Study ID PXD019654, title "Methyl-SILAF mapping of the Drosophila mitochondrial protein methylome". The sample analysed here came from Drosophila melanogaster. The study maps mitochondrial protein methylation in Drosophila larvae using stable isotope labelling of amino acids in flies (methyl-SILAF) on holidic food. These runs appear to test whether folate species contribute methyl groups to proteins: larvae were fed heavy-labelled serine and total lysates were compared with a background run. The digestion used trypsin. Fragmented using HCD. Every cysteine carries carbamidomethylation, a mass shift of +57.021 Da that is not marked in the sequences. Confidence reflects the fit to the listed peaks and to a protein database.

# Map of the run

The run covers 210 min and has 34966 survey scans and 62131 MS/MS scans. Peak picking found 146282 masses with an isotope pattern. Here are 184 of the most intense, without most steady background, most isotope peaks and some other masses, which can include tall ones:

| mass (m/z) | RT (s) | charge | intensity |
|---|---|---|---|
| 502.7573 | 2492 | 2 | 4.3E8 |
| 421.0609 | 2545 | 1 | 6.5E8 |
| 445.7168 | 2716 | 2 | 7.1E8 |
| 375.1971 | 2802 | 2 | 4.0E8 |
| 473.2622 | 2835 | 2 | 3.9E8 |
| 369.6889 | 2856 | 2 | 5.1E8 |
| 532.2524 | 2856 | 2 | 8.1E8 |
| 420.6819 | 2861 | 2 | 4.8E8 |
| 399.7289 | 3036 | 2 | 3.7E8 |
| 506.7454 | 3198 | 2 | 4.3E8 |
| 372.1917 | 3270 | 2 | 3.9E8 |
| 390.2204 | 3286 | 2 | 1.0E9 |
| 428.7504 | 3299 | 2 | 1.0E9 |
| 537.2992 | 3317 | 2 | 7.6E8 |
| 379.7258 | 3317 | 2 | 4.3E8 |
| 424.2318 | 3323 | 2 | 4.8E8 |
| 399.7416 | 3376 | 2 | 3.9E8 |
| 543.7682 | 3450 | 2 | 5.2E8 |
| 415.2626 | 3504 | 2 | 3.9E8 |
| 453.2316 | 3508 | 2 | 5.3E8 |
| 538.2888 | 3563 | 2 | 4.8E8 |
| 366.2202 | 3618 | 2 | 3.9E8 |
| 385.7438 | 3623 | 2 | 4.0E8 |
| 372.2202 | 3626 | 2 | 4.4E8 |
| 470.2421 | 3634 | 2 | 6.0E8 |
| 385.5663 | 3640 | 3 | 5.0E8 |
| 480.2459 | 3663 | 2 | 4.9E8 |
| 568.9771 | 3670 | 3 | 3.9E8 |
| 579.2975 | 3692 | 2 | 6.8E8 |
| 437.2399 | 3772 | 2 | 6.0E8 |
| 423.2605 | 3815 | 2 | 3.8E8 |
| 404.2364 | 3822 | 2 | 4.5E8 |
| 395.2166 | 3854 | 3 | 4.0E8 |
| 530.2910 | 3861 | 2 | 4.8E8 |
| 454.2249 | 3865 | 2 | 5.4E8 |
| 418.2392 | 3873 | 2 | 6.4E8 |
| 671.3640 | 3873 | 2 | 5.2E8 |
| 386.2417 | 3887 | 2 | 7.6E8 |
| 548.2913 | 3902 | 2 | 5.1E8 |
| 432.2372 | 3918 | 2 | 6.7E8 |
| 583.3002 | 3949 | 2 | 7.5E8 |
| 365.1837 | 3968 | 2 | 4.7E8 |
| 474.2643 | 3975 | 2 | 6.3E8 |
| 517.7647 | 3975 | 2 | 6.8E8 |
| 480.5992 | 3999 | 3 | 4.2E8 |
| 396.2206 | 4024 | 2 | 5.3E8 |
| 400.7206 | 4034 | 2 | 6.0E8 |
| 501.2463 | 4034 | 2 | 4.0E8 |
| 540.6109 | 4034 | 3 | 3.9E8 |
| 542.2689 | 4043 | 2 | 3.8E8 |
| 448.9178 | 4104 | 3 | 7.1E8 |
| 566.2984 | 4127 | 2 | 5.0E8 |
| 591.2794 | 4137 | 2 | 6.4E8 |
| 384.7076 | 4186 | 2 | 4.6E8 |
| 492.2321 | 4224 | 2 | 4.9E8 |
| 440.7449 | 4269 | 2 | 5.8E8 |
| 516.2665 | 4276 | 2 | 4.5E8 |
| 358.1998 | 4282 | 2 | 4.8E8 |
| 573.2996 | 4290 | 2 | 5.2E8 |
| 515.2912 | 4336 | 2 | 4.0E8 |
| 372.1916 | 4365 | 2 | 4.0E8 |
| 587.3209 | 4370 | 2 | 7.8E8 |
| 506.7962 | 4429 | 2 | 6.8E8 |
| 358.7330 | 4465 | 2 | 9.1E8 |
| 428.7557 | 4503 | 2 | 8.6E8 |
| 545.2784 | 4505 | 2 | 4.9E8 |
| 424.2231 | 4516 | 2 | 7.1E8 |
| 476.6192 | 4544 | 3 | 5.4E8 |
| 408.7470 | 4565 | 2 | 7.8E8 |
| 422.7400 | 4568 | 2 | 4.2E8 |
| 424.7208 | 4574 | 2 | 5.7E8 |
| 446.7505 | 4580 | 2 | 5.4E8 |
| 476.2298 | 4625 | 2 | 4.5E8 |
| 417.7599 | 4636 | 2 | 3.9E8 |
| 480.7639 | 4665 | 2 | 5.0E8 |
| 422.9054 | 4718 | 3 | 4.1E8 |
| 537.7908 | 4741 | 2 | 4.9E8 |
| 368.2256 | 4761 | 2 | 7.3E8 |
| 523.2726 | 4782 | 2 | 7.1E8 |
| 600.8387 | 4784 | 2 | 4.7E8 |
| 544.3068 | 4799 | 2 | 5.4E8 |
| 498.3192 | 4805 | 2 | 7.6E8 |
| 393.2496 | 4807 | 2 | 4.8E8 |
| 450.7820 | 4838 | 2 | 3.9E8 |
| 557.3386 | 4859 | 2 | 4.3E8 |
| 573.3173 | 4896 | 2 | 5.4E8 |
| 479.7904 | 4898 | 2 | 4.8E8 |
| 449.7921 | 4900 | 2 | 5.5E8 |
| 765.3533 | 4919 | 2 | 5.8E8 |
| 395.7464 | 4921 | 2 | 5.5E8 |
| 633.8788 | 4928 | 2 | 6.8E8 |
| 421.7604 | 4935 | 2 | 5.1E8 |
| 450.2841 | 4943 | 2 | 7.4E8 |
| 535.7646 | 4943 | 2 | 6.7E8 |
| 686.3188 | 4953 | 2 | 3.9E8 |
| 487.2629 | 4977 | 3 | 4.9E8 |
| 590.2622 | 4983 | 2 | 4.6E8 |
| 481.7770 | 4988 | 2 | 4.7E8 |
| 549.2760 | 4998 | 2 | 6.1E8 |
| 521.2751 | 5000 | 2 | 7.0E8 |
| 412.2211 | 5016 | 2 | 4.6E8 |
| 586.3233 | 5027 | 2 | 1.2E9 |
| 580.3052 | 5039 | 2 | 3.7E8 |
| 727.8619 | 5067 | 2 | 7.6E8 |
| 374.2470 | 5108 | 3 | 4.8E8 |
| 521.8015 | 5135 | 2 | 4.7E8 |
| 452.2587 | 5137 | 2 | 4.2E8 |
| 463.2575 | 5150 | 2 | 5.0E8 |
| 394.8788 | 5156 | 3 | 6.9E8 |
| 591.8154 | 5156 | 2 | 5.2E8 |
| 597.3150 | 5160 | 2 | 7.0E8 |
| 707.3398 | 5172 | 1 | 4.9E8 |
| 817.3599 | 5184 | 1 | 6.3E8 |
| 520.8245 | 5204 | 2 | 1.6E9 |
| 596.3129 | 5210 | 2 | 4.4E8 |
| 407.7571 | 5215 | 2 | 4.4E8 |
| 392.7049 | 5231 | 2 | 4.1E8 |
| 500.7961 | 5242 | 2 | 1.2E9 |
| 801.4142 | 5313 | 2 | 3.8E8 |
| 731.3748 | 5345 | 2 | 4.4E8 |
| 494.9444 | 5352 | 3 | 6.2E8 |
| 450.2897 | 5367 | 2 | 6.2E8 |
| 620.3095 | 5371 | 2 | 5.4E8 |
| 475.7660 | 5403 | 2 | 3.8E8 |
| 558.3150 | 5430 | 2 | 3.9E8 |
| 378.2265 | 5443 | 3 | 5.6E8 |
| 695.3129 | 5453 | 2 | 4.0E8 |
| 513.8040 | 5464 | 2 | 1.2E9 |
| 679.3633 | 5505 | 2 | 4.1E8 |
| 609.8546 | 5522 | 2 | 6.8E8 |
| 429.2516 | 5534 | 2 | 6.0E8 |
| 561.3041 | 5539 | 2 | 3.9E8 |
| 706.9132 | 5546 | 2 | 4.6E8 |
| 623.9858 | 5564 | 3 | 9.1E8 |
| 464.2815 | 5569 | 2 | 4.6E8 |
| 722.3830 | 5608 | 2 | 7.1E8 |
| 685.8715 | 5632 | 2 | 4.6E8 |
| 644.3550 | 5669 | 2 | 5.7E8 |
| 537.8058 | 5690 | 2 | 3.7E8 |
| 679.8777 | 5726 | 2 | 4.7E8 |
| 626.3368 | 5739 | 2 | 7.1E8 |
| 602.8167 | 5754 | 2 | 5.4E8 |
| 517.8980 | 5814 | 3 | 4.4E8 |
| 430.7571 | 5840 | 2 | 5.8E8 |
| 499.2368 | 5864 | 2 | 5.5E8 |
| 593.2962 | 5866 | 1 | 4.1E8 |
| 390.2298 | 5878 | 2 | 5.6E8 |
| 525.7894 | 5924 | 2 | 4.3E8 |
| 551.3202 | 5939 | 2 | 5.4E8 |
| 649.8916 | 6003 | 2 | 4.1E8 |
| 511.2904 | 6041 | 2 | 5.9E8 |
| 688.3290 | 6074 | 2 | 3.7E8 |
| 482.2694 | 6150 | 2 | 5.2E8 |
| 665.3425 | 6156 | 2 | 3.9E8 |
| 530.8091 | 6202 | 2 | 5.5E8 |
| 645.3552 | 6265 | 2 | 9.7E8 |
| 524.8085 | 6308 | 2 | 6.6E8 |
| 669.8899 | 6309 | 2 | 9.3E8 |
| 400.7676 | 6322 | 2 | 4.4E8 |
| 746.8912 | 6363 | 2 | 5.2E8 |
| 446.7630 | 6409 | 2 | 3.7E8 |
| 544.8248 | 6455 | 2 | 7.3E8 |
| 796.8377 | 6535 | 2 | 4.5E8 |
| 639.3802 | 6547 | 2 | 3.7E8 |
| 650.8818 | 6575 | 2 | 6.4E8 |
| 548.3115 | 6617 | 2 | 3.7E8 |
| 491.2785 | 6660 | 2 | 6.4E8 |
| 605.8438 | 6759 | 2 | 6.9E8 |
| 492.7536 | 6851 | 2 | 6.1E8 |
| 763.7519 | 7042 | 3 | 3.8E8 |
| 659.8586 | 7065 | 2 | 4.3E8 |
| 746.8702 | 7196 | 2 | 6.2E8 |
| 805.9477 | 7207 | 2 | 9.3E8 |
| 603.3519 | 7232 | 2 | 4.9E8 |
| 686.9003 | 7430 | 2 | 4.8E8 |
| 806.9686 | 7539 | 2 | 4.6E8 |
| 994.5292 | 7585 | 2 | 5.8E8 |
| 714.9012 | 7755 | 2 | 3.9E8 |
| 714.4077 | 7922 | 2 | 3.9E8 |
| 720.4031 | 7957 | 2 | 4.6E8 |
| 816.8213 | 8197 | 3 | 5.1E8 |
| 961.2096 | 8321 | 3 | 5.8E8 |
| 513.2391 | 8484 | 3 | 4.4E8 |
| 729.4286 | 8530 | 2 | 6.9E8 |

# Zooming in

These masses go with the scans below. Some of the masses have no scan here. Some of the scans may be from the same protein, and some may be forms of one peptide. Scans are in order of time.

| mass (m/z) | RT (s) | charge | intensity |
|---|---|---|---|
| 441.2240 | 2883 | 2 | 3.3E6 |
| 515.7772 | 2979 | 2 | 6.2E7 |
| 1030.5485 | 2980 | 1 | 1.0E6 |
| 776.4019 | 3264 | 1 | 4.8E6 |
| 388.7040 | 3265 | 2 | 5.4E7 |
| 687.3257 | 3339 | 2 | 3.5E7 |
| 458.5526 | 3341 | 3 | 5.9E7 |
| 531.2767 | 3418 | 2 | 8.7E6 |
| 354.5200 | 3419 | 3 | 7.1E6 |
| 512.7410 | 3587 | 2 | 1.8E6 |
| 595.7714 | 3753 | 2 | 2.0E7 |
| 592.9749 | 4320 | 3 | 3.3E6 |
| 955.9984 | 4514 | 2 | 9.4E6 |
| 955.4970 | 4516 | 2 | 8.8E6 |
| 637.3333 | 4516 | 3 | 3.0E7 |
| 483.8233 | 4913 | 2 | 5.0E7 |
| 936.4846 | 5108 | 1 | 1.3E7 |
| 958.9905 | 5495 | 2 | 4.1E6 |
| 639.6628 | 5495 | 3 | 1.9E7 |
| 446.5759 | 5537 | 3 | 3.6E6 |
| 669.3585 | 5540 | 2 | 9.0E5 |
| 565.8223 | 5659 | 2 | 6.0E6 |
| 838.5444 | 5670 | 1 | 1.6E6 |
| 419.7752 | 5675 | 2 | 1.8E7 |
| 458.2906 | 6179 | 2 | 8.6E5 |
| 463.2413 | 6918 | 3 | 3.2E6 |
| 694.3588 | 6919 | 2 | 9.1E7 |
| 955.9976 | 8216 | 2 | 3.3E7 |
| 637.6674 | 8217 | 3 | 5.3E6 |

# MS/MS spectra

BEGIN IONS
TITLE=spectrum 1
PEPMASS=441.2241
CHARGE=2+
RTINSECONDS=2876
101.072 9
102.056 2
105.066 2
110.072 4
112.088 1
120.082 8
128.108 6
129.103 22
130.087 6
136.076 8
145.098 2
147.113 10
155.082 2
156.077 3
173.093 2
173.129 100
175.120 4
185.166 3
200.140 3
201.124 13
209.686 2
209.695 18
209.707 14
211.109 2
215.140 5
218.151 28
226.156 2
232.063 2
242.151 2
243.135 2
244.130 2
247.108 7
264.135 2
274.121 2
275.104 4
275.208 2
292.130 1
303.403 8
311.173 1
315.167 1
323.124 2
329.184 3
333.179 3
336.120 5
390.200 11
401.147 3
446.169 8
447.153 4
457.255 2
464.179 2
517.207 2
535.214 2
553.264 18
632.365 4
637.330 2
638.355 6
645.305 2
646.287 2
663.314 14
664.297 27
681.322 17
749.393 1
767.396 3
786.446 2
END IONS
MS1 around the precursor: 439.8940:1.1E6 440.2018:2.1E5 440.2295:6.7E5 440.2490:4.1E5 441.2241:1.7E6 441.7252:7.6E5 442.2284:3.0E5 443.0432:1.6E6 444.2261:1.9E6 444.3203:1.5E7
Top hit: SIQYGDAK
Probability correct: 99%
Protein: Phosphoenolpyruvate carboxykinase [GTP] (Pepck2, Q7JXB5)
Labelled peaks: a2 (173.129), y2 (218.151), b6 (664.297), y1-18 (129.103), y5 (553.264), y6 (681.322), y6-18 (663.314), b2 (201.124), y4 (390.200), y1 (147.113), immonium Q (101.072), immonium Y (136.076), y1-17 (130.087), int(YGD) (336.120), y2-18 (200.140), y3 (333.179), b3 (329.184), int(QY-28) (264.135), b6-18 (646.287), int(QYGD) (464.179), int(IQ) (242.151), y3-18 (315.167), int(QY) (292.130), b3-18 (311.173)

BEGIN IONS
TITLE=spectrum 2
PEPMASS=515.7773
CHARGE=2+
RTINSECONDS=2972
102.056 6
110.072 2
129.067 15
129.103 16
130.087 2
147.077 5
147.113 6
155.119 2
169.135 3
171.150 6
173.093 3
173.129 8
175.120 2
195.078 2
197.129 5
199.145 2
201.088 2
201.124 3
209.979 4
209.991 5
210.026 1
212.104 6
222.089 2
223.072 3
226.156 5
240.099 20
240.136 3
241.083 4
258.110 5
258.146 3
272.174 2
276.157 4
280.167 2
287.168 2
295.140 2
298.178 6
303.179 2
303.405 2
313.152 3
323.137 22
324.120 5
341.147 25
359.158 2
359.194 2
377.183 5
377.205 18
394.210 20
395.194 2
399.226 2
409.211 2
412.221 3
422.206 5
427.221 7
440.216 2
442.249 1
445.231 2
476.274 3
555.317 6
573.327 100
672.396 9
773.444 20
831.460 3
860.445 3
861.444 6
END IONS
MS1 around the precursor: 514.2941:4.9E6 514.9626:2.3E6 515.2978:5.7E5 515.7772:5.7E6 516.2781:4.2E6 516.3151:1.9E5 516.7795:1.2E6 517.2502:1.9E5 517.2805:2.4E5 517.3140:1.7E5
Top hit: EQTVPVTEK
Probability correct: 99%
Protein: Phosphoenolpyruvate carboxykinase [GTP] (Pepck2, Q7JXB5)
Labelled peaks: y5 (573.327), b3-18 (341.147), b2-18 (240.099), y7 (773.444), y3 (377.205), y1-18 (129.103), y6 (672.396), int(TV-28) (173.129), int(PVTE) (427.221), a1 (102.056), y1 (147.113), y5-18 (555.317), int(TVP) (298.178), int(VP) (197.129), b2 (258.110), y2 (276.157), b2-17 (241.083), y4 (476.274), int(VP-28) (169.135), int(TV) (201.124), y2-18 (258.146), y1-17 (130.087), b4-18 (440.216), b3 (359.158), y5^2 (287.168), int(TVP-18) (280.167), y3-18 (359.194), y8-18^2 (442.249)

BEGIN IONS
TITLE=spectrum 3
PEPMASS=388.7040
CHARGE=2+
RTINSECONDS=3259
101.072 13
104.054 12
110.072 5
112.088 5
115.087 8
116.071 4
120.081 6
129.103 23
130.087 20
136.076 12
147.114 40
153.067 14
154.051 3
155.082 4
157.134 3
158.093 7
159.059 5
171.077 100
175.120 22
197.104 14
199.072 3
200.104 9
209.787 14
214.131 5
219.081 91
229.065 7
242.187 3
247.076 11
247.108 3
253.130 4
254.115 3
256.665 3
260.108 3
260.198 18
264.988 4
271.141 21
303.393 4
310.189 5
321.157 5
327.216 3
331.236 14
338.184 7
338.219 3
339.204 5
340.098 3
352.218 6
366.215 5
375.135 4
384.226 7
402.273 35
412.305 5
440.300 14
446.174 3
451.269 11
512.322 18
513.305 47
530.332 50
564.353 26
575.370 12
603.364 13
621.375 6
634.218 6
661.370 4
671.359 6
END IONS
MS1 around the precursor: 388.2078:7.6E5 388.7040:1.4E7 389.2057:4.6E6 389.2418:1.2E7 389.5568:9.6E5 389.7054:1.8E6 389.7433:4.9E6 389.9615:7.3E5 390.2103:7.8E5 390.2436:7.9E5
Top hit: DMQAAIK
Probability correct: 99%
Protein: Phosphoenolpyruvate carboxykinase [GTP] (Pepck2, Q7JXB5)
Labelled peaks: a2 (219.081), y5 (530.332), y5-17 (513.305), y1 (147.114), y4 (402.273), y1-18 (129.103), int(QAA) (271.141), y1-17 (130.087), y2 (260.198), y3 (331.236), immonium Q (101.072), immonium M (104.054), b2 (247.076), int(QA) (200.104), int(QAAI) (384.226), b2-18 (229.065), y6 (661.370), b3 (375.135), int(MQ) (260.108), y2-18 (242.187), b4 (446.174)

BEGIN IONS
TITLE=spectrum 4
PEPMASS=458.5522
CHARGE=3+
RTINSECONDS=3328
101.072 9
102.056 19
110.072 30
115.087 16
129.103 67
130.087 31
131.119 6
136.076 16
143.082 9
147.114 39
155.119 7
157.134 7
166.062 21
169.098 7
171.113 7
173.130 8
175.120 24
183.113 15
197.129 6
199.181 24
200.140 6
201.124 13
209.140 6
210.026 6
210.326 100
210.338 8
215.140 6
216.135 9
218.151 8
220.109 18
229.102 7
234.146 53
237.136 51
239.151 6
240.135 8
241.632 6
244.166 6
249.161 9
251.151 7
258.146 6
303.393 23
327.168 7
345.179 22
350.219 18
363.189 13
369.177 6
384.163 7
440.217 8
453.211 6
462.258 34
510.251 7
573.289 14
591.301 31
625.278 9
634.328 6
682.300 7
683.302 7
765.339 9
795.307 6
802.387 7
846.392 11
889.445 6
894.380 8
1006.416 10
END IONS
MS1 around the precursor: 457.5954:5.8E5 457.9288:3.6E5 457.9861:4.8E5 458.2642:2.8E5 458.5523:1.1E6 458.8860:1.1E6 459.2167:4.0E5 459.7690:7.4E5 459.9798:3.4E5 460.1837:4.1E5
Top hit: VHICDGTEVESK
Probability correct: 99%
Protein: Phosphoenolpyruvate carboxykinase [GTP] (Pepck2, Q7JXB5)
Labelled peaks: y1-18 (129.103), y2 (234.146), b2 (237.136), y1 (147.114), y4 (462.258), y5 (591.301), y1-17 (130.087), immonium H (110.072), y3-18 (345.179), immonium E (102.056), b3 (350.219), y5-18 (573.289), y3 (363.189), y8-18 (846.392), y9-18 (1006.416), y2-18 (216.135), b7-18 (765.339), b5 (625.278), b8-18 (894.380), b6 (682.300), int(HI) (251.151), b4 (510.251), a2 (209.140)

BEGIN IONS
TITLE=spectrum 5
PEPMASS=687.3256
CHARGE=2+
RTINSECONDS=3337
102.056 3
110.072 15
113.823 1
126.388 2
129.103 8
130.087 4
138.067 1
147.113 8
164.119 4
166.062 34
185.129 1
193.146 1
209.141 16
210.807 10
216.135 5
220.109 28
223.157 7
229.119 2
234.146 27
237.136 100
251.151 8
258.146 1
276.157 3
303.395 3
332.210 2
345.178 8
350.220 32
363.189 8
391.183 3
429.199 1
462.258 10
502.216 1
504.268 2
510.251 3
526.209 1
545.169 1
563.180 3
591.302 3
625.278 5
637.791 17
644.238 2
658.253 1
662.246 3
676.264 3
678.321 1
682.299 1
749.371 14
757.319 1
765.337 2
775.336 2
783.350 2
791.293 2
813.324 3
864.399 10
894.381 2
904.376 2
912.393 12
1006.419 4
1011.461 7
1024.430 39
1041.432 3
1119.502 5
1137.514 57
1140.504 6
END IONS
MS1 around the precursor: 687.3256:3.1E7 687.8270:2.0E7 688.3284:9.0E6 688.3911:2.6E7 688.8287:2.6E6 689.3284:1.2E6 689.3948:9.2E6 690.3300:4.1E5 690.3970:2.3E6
Same neutral mass as scan 4, in a different charge state and at about the same time. Recurring here: scan 4's b4, b5, b6, y1, y2, y3, y4 and y5.
Top hit: VHICDGTEVESK
Probability correct: 99%
Protein: Phosphoenolpyruvate carboxykinase [GTP] (Pepck2, Q7JXB5)
Labelled peaks: b2 (237.136), y10 (1137.514), y9 (1024.430), b3 (350.220), y2 (234.146), y11^2 (637.791), a2 (209.141), immonium H (110.072), y7 (749.371), b8 (912.393), y4 (462.258), y8 (864.399), y3-18 (345.178), y3 (363.189), y1-18 (129.103), y1 (147.113), int(HI) (251.151), int(HI-28) (223.157), b9 (1011.461), b10 (1140.504), y2-18 (216.135), b5 (625.278), y10-18 (1119.502), y9-18 (1006.419), y1-17 (130.087), y5 (591.302), b4 (510.251), immonium E (102.056), b8-18 (894.381), b7-18 (765.337), int(EV) (229.119), b3-18 (332.210), b7 (783.350), precursor-18^2 (678.321), int(HICD) (526.209), b6 (682.299)

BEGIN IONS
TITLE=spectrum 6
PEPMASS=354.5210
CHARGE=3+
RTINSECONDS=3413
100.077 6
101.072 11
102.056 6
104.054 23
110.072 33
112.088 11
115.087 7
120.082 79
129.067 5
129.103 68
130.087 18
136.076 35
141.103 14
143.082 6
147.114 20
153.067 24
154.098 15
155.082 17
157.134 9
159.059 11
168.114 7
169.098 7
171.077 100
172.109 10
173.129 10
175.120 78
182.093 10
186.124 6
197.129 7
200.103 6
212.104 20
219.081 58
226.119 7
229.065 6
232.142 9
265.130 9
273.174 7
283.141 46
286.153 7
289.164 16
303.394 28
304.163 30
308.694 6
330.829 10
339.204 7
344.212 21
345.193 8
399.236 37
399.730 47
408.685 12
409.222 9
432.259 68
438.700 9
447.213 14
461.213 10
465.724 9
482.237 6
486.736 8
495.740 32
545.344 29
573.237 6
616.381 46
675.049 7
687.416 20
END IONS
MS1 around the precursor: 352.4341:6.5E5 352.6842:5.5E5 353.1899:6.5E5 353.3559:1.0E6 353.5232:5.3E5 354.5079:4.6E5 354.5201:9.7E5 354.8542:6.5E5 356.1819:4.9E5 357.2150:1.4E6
Compared with scan 3, this peptide measures about 285.15 Da heavier. Shifted by that mass: scan 3's y1 to 432.259 (y3 here), y2 to 545.344 (y4 here), y3 to 616.381 (y5 here), y4 to 687.416 (y6 here).
Top hit: DMQAAIKER
Probability correct: 99%
Protein: Phosphoenolpyruvate carboxykinase [GTP] (Pepck2, Q7JXB5)
Labelled peaks: y1 (175.120), y3 (432.259), a2 (219.081), y7-17^2 (399.730), y5 (616.381), y7-18^2 (399.236), y2 (304.163), y4 (545.344), immonium M (104.054), y6^2 (344.212), y6 (687.416), immonium Q (101.072), immonium R-17 (112.088), y2-18 (286.153), y4^2 (273.174), b2-18 (229.065), y5^2 (308.694), immonium E (102.056)

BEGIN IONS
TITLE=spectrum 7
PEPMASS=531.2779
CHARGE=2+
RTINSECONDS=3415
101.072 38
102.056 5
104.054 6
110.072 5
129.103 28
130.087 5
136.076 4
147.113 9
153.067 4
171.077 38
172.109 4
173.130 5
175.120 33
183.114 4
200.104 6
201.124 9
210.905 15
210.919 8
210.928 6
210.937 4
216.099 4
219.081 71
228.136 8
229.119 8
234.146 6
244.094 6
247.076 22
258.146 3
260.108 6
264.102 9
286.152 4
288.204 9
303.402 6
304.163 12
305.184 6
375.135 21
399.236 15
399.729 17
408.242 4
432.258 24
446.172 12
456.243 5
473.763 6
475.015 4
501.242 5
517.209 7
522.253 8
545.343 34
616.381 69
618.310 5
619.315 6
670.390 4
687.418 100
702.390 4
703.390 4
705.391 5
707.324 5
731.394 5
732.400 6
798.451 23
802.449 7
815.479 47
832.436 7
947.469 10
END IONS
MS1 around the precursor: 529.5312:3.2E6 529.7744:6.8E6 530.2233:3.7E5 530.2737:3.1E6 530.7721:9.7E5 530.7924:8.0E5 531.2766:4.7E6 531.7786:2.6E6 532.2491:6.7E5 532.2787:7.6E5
Same neutral mass as scan 6, in a different charge state and at about the same time. The peaks in common include scan 6's y1, y2, y3, y4, y5 and y6.
Top hit: DMQAAIKER
Probability correct: 99%
Protein: Phosphoenolpyruvate carboxykinase [GTP] (Pepck2, Q7JXB5)
Labelled peaks: y6 (687.418), a2 (219.081), y5 (616.381), y7 (815.479), immonium Q (101.072), y4 (545.343), y1 (175.120), y3 (432.258), y7-17 (798.451), b2 (247.076), b3 (375.135), y7-17^2 (399.729), y7-18^2 (399.236), y2 (304.163), b4 (446.172), b5 (517.209), y8^2 (473.763), int(QA) (200.104), immonium M (104.054), int(MQ) (260.108), immonium E (102.056), y7^2 (408.242), y2-18 (286.152), int(QA-28) (172.109), y6-17 (670.390), int(KE) (258.146)

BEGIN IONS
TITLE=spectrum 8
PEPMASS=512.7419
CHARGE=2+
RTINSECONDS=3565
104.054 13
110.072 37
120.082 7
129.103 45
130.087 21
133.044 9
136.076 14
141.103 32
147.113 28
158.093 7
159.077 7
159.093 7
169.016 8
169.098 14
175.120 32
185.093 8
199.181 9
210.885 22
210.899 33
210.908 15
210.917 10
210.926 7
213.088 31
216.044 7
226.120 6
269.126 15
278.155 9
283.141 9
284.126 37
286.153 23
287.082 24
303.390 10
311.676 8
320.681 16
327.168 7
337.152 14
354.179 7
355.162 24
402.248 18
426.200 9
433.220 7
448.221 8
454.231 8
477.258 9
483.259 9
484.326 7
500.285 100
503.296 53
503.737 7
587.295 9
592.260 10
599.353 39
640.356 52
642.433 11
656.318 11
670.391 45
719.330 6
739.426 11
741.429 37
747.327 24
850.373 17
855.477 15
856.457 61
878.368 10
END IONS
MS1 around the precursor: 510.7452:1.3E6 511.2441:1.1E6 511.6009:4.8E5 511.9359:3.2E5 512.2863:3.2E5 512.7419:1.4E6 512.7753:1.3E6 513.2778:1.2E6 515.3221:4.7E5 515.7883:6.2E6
Top hit: ERFPGCMK
Probability correct: 99%
Protein: Phosphoenolpyruvate carboxykinase [GTP] (Pepck2, Q7JXB5)
Labelled peaks: y1-18 (129.103), y1 (147.113), b6 (747.327), b2 (286.153), y1-17 (130.087), a7 (850.373), b2-17 (269.126), immonium M (104.054), b7 (878.368), y5 (592.260), y2 (278.155), immonium C(cam) (133.044), b5 (587.295), y7^2 (448.221), precursor-18^2 (503.737), b3 (433.220), immonium F (120.082), a6 (719.330)

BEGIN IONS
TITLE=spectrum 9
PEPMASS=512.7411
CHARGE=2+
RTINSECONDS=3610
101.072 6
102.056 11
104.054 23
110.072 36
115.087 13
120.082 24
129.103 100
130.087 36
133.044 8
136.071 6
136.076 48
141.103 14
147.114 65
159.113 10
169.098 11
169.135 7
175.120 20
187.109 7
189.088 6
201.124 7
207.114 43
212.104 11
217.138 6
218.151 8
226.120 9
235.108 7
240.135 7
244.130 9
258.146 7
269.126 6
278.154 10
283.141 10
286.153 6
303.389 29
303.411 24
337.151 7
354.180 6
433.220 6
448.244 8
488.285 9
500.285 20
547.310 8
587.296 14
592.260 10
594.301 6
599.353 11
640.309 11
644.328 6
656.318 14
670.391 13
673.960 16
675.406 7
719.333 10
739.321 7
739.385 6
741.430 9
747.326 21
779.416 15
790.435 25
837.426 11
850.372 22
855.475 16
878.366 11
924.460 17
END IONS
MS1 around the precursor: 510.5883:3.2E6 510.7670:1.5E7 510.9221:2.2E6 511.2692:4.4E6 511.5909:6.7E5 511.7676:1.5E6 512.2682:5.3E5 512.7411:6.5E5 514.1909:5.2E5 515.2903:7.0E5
The same precursor as scan 8. Recurring here: that scan's b2, b3, b5, b6, b7, y1, y2 and y5.
Top hit: ERFPGCMK
Probability correct: 99%
Protein: Phosphoenolpyruvate carboxykinase [GTP] (Pepck2, Q7JXB5)
Labelled peaks: y1-18 (129.103), y1 (147.114), y1-17 (130.087), immonium F (120.082), immonium M (104.054), a7 (850.372), b6 (747.326), b5 (587.296), a1 (102.056), b7 (878.366), y2 (278.154), a6 (719.333), y5 (592.260), immonium C(cam) (133.044), b2-17 (269.126), b3 (433.220), b2 (286.153)

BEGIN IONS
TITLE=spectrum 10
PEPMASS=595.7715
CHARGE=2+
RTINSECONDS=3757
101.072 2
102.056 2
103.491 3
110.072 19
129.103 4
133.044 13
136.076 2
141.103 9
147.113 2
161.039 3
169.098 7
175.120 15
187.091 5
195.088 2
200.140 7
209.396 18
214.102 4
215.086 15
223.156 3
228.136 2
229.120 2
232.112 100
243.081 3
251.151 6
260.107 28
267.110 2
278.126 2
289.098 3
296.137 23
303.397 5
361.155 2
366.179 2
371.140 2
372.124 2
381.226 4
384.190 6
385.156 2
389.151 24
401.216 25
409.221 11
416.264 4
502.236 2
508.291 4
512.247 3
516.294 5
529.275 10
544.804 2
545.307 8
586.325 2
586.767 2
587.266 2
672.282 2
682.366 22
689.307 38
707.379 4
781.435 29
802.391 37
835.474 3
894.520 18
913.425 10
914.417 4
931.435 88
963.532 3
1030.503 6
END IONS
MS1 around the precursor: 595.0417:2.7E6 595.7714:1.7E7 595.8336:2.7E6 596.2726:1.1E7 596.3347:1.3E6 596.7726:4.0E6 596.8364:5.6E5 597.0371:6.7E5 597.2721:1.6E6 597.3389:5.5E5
Top hit: CVELCQPER
Probability correct: 99%
Protein: Phosphoenolpyruvate carboxykinase [GTP] (Pepck2, Q7JXB5)
Labelled peaks: a2 (232.112), y7 (931.435), y5 (689.307), y6 (802.391), b2 (260.107), y3 (401.216), b3 (389.151), y1 (175.120), a1 (133.044), y4 (529.275), y7-18 (913.425), y3-17 (384.190), y8 (1030.503), int(CQ) (289.098), y4-17 (512.247), b3-18 (371.140), b4 (502.236), precursor-18^2 isotope (587.266), a3 (361.155), immonium E (102.056), precursor-18^2 (586.767), y5-17 (672.282), int(VE) (229.120), immonium Q (101.072)

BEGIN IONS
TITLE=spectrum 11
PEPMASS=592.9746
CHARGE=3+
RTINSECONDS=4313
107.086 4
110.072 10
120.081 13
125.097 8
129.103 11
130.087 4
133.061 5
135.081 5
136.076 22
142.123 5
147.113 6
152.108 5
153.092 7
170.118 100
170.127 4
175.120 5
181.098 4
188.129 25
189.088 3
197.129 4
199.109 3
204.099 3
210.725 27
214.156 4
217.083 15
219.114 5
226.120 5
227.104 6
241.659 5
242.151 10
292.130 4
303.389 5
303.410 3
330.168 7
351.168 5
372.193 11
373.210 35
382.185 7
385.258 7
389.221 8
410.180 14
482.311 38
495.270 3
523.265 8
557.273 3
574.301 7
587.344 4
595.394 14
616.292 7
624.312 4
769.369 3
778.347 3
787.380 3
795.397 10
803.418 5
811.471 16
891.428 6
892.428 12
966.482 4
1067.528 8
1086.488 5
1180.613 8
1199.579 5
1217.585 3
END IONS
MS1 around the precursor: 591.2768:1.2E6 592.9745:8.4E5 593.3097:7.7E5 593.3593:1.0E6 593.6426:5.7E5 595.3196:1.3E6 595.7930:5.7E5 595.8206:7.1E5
Top hit: not identified

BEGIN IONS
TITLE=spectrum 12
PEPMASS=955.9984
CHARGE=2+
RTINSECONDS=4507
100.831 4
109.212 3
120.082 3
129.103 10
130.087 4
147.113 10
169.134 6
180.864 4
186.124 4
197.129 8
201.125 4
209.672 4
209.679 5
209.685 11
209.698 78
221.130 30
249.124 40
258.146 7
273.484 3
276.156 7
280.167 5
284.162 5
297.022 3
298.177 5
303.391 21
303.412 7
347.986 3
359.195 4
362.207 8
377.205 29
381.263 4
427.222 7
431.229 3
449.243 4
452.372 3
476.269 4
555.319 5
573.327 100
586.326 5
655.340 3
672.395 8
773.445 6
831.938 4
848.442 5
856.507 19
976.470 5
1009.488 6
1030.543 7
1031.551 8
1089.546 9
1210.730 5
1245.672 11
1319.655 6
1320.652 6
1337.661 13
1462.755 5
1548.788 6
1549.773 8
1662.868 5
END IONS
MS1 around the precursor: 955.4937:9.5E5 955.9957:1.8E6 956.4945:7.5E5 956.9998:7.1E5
Top hit: TFISTDSKEQTVPVTEK with an M+1 precursor
Probability correct: 99%
Protein: Phosphoenolpyruvate carboxykinase [GTP] (Pepck2, Q7JXB5)
Labelled peaks: y5 (573.327), b2 (249.124), a2 (221.130), y3 (377.205), b12 (1337.661), y11 (1245.672), y1-18 (129.103), y1 (147.113), b3 (362.207), y6 (672.395), int(VP) (197.129), y9 isotope (1031.551), int(PVTE) (427.222), y2 (276.156), y2-18 (258.146), y9 (1030.543), b12-18 isotope (1320.652), y14 (1548.788), int(VP-28) (169.134), b9 (1009.488), b12-18 (1319.655), y7 (773.445), int(TVP) (298.177), y5-18 (555.319), int(TVP-18) (280.167), y1-17 (130.087), int(IS) (201.125), y3-18 (359.195), b4 (449.243), y4 (476.269), b4-18 (431.229), immonium F (120.082)

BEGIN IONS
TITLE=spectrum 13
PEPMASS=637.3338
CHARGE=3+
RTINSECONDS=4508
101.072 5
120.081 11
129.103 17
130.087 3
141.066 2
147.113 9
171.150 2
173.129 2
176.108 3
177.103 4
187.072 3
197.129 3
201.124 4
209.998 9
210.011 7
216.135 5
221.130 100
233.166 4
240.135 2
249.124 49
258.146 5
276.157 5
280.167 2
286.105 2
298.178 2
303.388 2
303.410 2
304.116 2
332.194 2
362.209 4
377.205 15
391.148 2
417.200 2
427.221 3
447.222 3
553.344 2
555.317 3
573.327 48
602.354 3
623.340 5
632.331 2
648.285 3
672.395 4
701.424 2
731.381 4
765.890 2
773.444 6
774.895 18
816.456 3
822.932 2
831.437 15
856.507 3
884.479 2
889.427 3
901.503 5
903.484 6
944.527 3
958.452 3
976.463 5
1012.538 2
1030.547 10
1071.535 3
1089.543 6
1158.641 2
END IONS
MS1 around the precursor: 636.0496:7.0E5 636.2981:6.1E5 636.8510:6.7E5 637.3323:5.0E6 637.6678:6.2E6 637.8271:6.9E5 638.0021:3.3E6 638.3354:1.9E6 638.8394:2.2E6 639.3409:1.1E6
Relative to scan 2, the neutral mass is about 879.44 Da heavier. Recurring here: scan 2's y1, y2, y3, y5, y6 and y7.
Top hit: TFISTDSKEQTVPVTEK
Probability correct: 99%
Protein: Phosphoenolpyruvate carboxykinase [GTP] (Pepck2, Q7JXB5)
Labelled peaks: a2 (221.130), b2 (249.124), y5 (573.327), y14^2 (774.895), y1-18 (129.103), y15^2 (831.437), y3 (377.205), immonium F (120.081), y9 (1030.547), y1 (147.113), y7 (773.444), immonium Q (101.072), y8 (901.503), y2 (276.157), y11^2 (623.340), y2-18 (258.146), int(SK) (216.135), int(IS) (201.124), y6 (672.395), y13^2 (731.381), b3 (362.209), y1-17 (130.087), y5-18 (555.317), int(PVTE) (427.221), int(VP) (197.129), y8-17 (884.479), int(TVP) (298.178), y10 (1158.641), y14-18^2 (765.890), int(STD) (304.116), int(TVP-18) (280.167), int(ISTD) (417.200), int(STDS) (391.148), int(IS-28) (173.129), y9-18 (1012.538), int(STD-18) (286.105)

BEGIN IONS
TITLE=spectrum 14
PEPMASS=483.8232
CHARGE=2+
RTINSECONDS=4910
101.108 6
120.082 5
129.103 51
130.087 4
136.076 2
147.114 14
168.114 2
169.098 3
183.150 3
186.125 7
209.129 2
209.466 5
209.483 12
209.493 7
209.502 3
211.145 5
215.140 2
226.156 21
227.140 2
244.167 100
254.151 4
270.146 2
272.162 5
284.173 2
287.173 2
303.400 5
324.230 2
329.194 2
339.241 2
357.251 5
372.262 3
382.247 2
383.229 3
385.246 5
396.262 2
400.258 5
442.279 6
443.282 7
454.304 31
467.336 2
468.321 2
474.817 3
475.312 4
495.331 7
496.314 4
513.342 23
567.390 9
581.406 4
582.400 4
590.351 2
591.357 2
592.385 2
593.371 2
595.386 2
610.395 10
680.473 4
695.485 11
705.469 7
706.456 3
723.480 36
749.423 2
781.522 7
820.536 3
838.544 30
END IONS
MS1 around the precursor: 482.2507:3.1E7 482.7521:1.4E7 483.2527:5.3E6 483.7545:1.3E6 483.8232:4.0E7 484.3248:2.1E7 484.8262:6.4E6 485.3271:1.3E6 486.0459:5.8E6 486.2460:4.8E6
Top hit: KGTIIPLPK
Probability correct: 99%
Protein: Phosphoenolpyruvate carboxykinase [GTP] (Pepck2, Q7JXB5)
Labelled peaks: y2 (244.167), y1-18 (129.103), b7 (723.480), y4 (454.304), y8 (838.544), b5 (513.342), y2-18 (226.156), y1 (147.114), a7 (695.485), b6 (610.395), y5 (567.390), b5-18 (495.331), y7 (781.522), b7-18 (705.469), b2 (186.125), a1 (101.108), int(GTI) (272.162), b4 (400.258), int(GTII) (385.246), y3 (357.251), int(IP) (211.145), int(GTI-18) (254.151), y6 (680.473), y1-17 (130.087), precursor-17^2 (475.312), b5-17 (496.314), a6 (582.400), b2-17 (169.098), b4-17 (383.229), b7-17 (706.456), b8 (820.536), int(IP-28) (183.150), precursor-18^2 (474.817), a4 (372.262), y2-17 (227.140), b4-18 (382.247), b6-18 (592.385), b6-17 (593.371), int(TI) (215.140), int(IIP) (324.230), b3-17 (270.146), b2-18 (168.114), b3 (287.173), y3-18 (339.241)

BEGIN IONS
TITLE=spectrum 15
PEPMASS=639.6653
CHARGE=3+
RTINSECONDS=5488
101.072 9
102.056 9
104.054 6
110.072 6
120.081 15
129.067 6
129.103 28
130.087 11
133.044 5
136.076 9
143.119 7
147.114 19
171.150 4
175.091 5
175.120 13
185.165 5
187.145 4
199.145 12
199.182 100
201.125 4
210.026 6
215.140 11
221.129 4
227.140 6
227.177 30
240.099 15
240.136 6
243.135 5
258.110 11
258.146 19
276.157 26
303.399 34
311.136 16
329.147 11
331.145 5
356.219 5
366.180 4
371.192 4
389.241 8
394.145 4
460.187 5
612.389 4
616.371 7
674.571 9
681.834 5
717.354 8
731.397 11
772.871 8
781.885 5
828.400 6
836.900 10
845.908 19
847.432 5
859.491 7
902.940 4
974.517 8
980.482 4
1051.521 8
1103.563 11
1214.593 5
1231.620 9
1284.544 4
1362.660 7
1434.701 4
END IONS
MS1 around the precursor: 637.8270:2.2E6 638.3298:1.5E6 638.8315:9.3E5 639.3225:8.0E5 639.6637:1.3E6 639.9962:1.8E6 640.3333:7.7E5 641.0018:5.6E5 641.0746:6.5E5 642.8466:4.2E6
Top hit: LLEQAMQEDKDNLIEK
Probability correct: 99%
Protein: Sterol carrier protein 2 (ScpX, Q9VJ43)
Labelled peaks: a2 (199.182), b2 (227.177), y1-18 (129.103), y2 (276.157), y2-18 (258.146), y14^2 (845.908), y1 (147.114), int(EQA-18) (311.136), int(EQ-18) (240.099), y9 (1103.563), int(LE-28) (215.140), int(EQ) (258.110), int(EQA) (329.147), y1-17 (130.087), y6 (731.397), y14-18^2 (836.900), y10 (1231.620), immonium Q (101.072), immonium E (102.056), y13-17^2 (772.871), y8 (974.517), y12^2 (717.354), y3 (389.241), y7 (859.491), y5 (616.371), y11 (1362.660), immonium M (104.054), y11^2 (681.834), int(QAM) (331.145), int(LE) (243.135), b3 (356.219), y10-17 (1214.593), int(EQAM) (460.187), int(LEQ) (371.192)

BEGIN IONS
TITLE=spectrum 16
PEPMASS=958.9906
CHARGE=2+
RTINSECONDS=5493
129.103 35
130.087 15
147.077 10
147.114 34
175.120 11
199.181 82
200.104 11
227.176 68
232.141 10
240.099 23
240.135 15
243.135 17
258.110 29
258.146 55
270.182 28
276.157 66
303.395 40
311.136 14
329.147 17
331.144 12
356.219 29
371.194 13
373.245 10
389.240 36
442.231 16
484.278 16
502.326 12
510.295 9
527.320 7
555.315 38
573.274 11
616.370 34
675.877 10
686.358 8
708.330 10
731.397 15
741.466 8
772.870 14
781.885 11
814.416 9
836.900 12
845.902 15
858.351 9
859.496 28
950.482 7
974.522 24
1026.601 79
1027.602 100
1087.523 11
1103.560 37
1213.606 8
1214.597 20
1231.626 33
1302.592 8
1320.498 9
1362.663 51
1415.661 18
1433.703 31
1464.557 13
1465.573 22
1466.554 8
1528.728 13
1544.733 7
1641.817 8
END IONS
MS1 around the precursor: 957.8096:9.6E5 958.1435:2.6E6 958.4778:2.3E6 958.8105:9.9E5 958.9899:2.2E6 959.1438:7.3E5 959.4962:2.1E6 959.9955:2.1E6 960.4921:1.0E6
The same neutral mass as scan 15, in a different charge state and at about the same time. Recurring here: that scan's y5, y6, y7, y8, y9, y10, y11 and y14^2.
Top hit: LLEQAMQEDKDNLIEK
Probability correct: 99%
Protein: Sterol carrier protein 2 (ScpX, Q9VJ43)
Labelled peaks: a2 (199.181), b2 (227.176), y2 (276.157), y2-18 (258.146), y11 (1362.663), b5 (555.315), y9 (1103.560), y3 (389.240), y1-18 (129.103), y5 (616.370), y1 (147.114), y10 (1231.626), y12 (1433.703), b3 (356.219), int(EQ) (258.110), y7 (859.496), y8 (974.522), int(EQ-18) (240.099), y10-17 (1214.597), b12 (1415.661), int(LE) (243.135), int(EQA) (329.147), int(LEQA) (442.231), b4 (484.278), y1-17 (130.087), y6 (731.397), y14^2 (845.902), int(EQA-18) (311.136), y13-17^2 (772.870), b13 (1528.728), int(LEQ) (371.194), y4 (502.326), int(QAM) (331.144), y14-18^2 (836.900), int(QA) (200.104), b12^2 (708.330), b7 (814.416), b6 (686.358), y10-18 (1213.606), b14 (1641.817), a5 (527.320), y13-17 (1544.733), precursor-17^2 (950.482)

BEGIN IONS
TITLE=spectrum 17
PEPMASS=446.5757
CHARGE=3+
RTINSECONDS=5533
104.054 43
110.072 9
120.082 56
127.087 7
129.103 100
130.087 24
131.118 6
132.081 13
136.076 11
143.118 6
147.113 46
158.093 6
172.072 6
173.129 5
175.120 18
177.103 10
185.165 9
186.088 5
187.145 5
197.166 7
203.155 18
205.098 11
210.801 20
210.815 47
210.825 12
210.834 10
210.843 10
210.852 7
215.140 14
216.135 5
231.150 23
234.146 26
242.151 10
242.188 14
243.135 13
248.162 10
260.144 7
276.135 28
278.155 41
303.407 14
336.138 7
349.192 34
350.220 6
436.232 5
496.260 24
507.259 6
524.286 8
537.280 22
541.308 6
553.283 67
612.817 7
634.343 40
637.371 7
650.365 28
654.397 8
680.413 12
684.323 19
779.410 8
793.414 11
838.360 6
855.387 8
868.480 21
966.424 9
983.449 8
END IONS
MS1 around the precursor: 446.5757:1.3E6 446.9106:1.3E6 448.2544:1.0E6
Top hit: IKIQGNMGFAMK
Probability correct: 99%
Protein: Sterol carrier protein 2 (ScpX, Q9VJ43)
Labelled peaks: y1-18 (129.103), y5 (553.283), immonium F (120.082), y1 (147.113), immonium M (104.054), y2 (278.155), y3 (349.192), int(GFA) (276.135), y1-17 (130.087), y4 (496.260), y6 (684.323), b2 (242.188), y9-17 (966.424), y8 (855.387), b6 (654.397), y9 (983.449), b6-17 (637.371), y2-18 (260.144), int(MGF) (336.138), y11^2 (612.817), y8-17 (838.360)

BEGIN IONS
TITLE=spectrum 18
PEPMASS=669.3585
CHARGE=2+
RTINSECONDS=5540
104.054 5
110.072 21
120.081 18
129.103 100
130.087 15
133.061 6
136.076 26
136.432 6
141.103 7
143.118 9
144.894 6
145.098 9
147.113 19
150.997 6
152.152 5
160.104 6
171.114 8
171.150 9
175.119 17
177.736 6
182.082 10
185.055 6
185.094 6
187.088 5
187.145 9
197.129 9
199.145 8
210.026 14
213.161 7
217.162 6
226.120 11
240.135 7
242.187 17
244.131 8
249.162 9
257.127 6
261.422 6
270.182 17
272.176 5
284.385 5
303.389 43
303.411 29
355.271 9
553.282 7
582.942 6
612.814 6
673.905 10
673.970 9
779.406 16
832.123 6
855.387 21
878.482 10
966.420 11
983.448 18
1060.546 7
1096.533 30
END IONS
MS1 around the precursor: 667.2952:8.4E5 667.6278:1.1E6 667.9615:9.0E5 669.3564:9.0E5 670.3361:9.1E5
The same neutral mass as scan 17, in a different charge state and at about the same time. Recurring here: that scan's b2, y1, y5, y8, y9 and y11^2.
Top hit: IKIQGNMGFAMK
Probability correct: 99%
Protein: Sterol carrier protein 2 (ScpX, Q9VJ43)
Labelled peaks: y1-18 (129.103), y10 (1096.533), y8 (855.387), y1 (147.113), y9 (983.448), immonium F (120.081), b2 (242.187), y1-17 (130.087), y9-17 (966.420), b3 (355.271), y5 (553.282), y11^2 (612.814), immonium M (104.054)

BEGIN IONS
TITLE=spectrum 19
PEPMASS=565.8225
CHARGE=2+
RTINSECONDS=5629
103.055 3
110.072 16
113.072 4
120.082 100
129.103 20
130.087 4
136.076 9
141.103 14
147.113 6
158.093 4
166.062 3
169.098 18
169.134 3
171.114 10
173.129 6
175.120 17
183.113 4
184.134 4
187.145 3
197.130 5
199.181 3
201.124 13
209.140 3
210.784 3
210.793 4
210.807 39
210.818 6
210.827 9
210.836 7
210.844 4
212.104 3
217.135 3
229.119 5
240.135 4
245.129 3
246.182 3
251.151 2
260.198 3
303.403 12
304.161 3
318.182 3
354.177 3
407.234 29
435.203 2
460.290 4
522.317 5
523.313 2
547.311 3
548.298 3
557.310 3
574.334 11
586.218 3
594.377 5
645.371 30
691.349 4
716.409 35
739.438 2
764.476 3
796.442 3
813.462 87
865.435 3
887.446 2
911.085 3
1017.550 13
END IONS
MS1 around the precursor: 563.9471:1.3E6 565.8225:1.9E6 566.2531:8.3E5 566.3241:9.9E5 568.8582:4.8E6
Top hit: LGFPAANSVVR
Probability correct: 99%
Protein: Sterol carrier protein 2 (ScpX, Q9VJ43)
Labelled peaks: immonium F (120.082), y8 (813.462), y7 (716.409), y6 (645.371), y8^2 (407.234), int(PA) (169.098), y1 (175.120), int(PA-28) (141.103), y10 (1017.550), y5 (574.334), b2 (171.114), y1-17 (158.093), int(PAA) (240.135), y4 (460.290), y8-17 (796.442), b3 (318.182), int(FP-28) (217.135), b6 (557.310), int(FP) (245.129), int(PAAN) (354.177)

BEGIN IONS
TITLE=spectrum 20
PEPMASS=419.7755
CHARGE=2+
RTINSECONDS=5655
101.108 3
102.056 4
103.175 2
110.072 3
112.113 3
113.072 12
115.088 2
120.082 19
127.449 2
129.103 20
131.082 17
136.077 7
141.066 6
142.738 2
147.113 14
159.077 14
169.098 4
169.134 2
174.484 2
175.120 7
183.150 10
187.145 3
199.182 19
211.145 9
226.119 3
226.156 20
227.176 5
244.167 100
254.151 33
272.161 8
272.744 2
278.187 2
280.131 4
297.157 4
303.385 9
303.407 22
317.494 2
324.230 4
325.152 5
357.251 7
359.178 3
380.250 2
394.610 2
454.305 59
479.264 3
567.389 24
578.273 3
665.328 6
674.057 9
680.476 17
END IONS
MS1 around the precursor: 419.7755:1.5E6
Compared with scan 14, this peptide measures about 128.10 Da lighter. Shared peaks include that scan's y1, y2, y3, y4, y5 and y6. Moved by the same mass: scan 14's b3 to 159.077 (b2 here), b4 to 272.161 (b3 here).
Top hit: GTIIPLPK
Probability correct: 99%
Protein: Phosphoenolpyruvate carboxykinase [GTP] (Pepck2, Q7JXB5)
Labelled peaks: y2 (244.167), y4 (454.305), b3-18 (254.151), y5 (567.389), y1-18 (129.103), y2-18 (226.156), int(II-28) (199.182), a2 (131.082), y6 (680.476), y1 (147.113), b2 (159.077), int(IP-28) (183.150), int(IP) (211.145), b3 (272.161), y3 (357.251), b2-18 (141.066), int(II) (227.176), int(IIP) (324.230), immonium K (101.108)

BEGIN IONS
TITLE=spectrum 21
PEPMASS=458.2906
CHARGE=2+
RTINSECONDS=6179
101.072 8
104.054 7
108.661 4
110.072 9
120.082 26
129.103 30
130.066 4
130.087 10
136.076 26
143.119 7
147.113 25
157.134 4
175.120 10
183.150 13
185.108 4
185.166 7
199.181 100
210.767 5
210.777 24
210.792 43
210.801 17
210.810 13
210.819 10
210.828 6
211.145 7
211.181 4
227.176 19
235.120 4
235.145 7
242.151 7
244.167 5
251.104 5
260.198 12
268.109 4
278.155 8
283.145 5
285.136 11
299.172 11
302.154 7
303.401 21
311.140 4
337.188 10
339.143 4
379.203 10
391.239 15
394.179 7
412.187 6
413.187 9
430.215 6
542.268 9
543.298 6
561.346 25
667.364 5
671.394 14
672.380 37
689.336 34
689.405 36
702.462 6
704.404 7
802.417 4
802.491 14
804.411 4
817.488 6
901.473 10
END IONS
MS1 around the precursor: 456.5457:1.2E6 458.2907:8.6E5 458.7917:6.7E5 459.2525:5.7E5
Top hit: LLQGIMLK
Probability correct: 99%
Protein: Phosphoenolpyruvate carboxykinase [GTP] (Pepck2, Q7JXB5)
Labelled peaks: a2 (199.181), y6-17 (672.380), y6 (689.405), y1-18 (129.103), y5 (561.346), y1 (147.113), b2 (227.176), y3 (391.239), y7 (802.491), y2 (260.198), int(LQG) (299.172), y1-17 (130.087), immonium Q (101.072), int(GIM) (302.154), immonium M (104.054), int(QGIM) (430.215)

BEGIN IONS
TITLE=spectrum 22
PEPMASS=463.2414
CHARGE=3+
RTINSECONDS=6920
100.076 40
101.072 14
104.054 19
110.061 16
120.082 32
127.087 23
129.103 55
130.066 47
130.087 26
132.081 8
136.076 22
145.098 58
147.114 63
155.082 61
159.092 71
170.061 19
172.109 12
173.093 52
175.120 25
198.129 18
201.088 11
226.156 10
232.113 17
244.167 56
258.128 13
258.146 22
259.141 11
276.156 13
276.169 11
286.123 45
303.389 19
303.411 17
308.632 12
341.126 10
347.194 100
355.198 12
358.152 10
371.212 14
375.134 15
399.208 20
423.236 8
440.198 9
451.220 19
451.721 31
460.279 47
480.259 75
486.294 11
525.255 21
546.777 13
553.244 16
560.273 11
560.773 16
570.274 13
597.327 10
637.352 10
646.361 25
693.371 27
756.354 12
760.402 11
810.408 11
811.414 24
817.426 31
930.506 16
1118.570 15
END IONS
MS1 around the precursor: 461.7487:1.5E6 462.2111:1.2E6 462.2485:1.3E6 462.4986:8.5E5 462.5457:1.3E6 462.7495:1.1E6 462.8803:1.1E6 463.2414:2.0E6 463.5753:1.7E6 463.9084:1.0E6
Top hit: ATPGMLGNWIAEK
Probability correct: 99%
Protein: Phosphoenolpyruvate carboxykinase [GTP] (Pepck2, Q7JXB5)
Labelled peaks: y3 (347.194), immonium W (159.092), y1 (147.114), b2-18 (155.082), a2 (145.098), y1-18 (129.103), b2 (173.093), y4 (460.279), int(PGM) (286.123), y7 (817.426), y1-17 (130.087), y5 (646.361), y2-18 (258.146), int(PGML) (399.208), immonium M (104.054), y8 (930.506), y10 (1118.570), int(WIA) (371.212), y2 (276.156), int(PGMLGN) (570.274), y6 (760.402), int(AE) (201.088), int(GNW) (358.152), b5-18 (440.198)
Probable second peptide in the scan: CVDWMGGVGFTR [z=3] - y1 (175.120), y2 (276.169), b3 (375.134), y3 (423.236), y4 (480.259), y7 (693.371)

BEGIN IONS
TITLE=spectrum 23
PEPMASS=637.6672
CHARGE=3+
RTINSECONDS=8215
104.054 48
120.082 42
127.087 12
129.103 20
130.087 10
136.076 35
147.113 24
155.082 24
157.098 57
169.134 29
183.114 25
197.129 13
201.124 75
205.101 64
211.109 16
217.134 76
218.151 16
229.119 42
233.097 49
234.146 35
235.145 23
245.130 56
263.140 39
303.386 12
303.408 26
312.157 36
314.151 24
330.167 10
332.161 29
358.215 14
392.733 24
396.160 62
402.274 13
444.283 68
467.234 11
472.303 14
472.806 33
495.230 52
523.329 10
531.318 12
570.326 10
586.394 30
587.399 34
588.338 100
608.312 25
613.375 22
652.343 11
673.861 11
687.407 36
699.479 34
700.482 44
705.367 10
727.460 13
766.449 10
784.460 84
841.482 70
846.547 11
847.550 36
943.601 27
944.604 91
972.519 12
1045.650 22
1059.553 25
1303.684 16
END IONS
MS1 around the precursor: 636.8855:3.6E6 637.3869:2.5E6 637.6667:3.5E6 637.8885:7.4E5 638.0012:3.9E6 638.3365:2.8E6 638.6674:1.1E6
Top hit: TMYVIPFSMGPVGSPLSK
Probability correct: 99%
Protein: Phosphoenolpyruvate carboxykinase [GTP] (Pepck2, Q7JXB5)
Labelled peaks: y6 (588.338), y8 (784.460), int(PF-28) (217.134), int(LS) (201.124), y9 (841.482), y4 (444.283), a2 (205.101), b3 (396.160), int(VG) (157.098), int(PF) (245.130), b4 (495.230), b2 (233.097), immonium M (104.054), immonium F (120.082), int(YV) (263.140), y7 (687.407), immonium Y (136.076), y2 (234.146), int(PV-28) (169.134), int(PFS) (332.161), b5 (608.312), y11 (1059.553), int(LS-18) (183.114), int(GP) (155.082), int(PFS-18) (314.151), y8^2 (392.733), y1 (147.113), int(YV-28) (235.145), y1-18 (129.103), y13 (1303.684), int(IPF) (358.215), int(PV) (197.129), y10 (972.519), y5 (531.318), int(GP-28) (127.087), a4 (467.234), y13^2 (652.343), y1-17 (130.087), y8-18 (766.449), y6-18 (570.326), b6 (705.367)

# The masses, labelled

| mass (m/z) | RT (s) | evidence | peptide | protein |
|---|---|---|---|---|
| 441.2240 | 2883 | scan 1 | SIQYGDAK | Pepck2 |
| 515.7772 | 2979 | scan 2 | EQTVPVTEK | Pepck2 |
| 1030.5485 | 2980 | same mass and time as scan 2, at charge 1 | EQTVPVTEK | Pepck2 |
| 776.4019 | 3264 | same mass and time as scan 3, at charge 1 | DMQAAIK | Pepck2 |
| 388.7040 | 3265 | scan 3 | DMQAAIK | Pepck2 |
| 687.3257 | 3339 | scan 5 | VHICDGTEVESK | Pepck2 |
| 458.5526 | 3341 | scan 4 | VHICDGTEVESK | Pepck2 |
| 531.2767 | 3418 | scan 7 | DMQAAIKER | Pepck2 |
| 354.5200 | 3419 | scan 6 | DMQAAIKER | Pepck2 |
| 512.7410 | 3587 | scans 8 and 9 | ERFPGCMK | Pepck2 |
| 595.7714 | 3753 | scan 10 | CVELCQPER | Pepck2 |
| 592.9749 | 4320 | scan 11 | unassigned | - |
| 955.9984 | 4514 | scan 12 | TFISTDSKEQTVPVTEK with an M+1 precursor | Pepck2 |
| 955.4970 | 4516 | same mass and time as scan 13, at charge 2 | TFISTDSKEQTVPVTEK | Pepck2 |
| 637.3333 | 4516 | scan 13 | TFISTDSKEQTVPVTEK | Pepck2 |
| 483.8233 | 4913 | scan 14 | KGTIIPLPK | Pepck2 |
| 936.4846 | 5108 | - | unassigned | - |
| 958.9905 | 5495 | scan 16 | LLEQAMQEDKDNLIEK | ScpX |
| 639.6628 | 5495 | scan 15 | LLEQAMQEDKDNLIEK | ScpX |
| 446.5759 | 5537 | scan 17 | IKIQGNMGFAMK | ScpX |
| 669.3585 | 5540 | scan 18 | IKIQGNMGFAMK | ScpX |
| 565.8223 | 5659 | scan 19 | LGFPAANSVVR | ScpX |
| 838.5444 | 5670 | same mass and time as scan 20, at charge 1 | GTIIPLPK | Pepck2 |
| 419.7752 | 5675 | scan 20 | GTIIPLPK | Pepck2 |
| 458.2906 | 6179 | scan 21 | LLQGIMLK | Pepck2 |
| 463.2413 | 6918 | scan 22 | ATPGMLGNWIAEK | Pepck2 |
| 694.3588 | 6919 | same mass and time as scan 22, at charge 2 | ATPGMLGNWIAEK | Pepck2 |
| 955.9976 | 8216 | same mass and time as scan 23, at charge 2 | TMYVIPFSMGPVGSPLSK | Pepck2 |
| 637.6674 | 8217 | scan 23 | TMYVIPFSMGPVGSPLSK | Pepck2 |

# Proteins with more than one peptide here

- Scans 1, 2, 3, 4, 5, 6, 7, 8, 9, 10, 12, 13, 14, 20, 21, 22 and 23: 13 peptides of Phosphoenolpyruvate carboxykinase [GTP] (Pepck2, Q7JXB5). These scans cover residues 30-37, 50-87, 108-152 and 155-172 of its 638 residues.
- Scans 15, 16, 17, 18 and 19: 3 peptides of Sterol carrier protein 2 (ScpX, Q9VJ43). These scans cover residues 397-407, 430-445 and 514-525 of its 544 residues.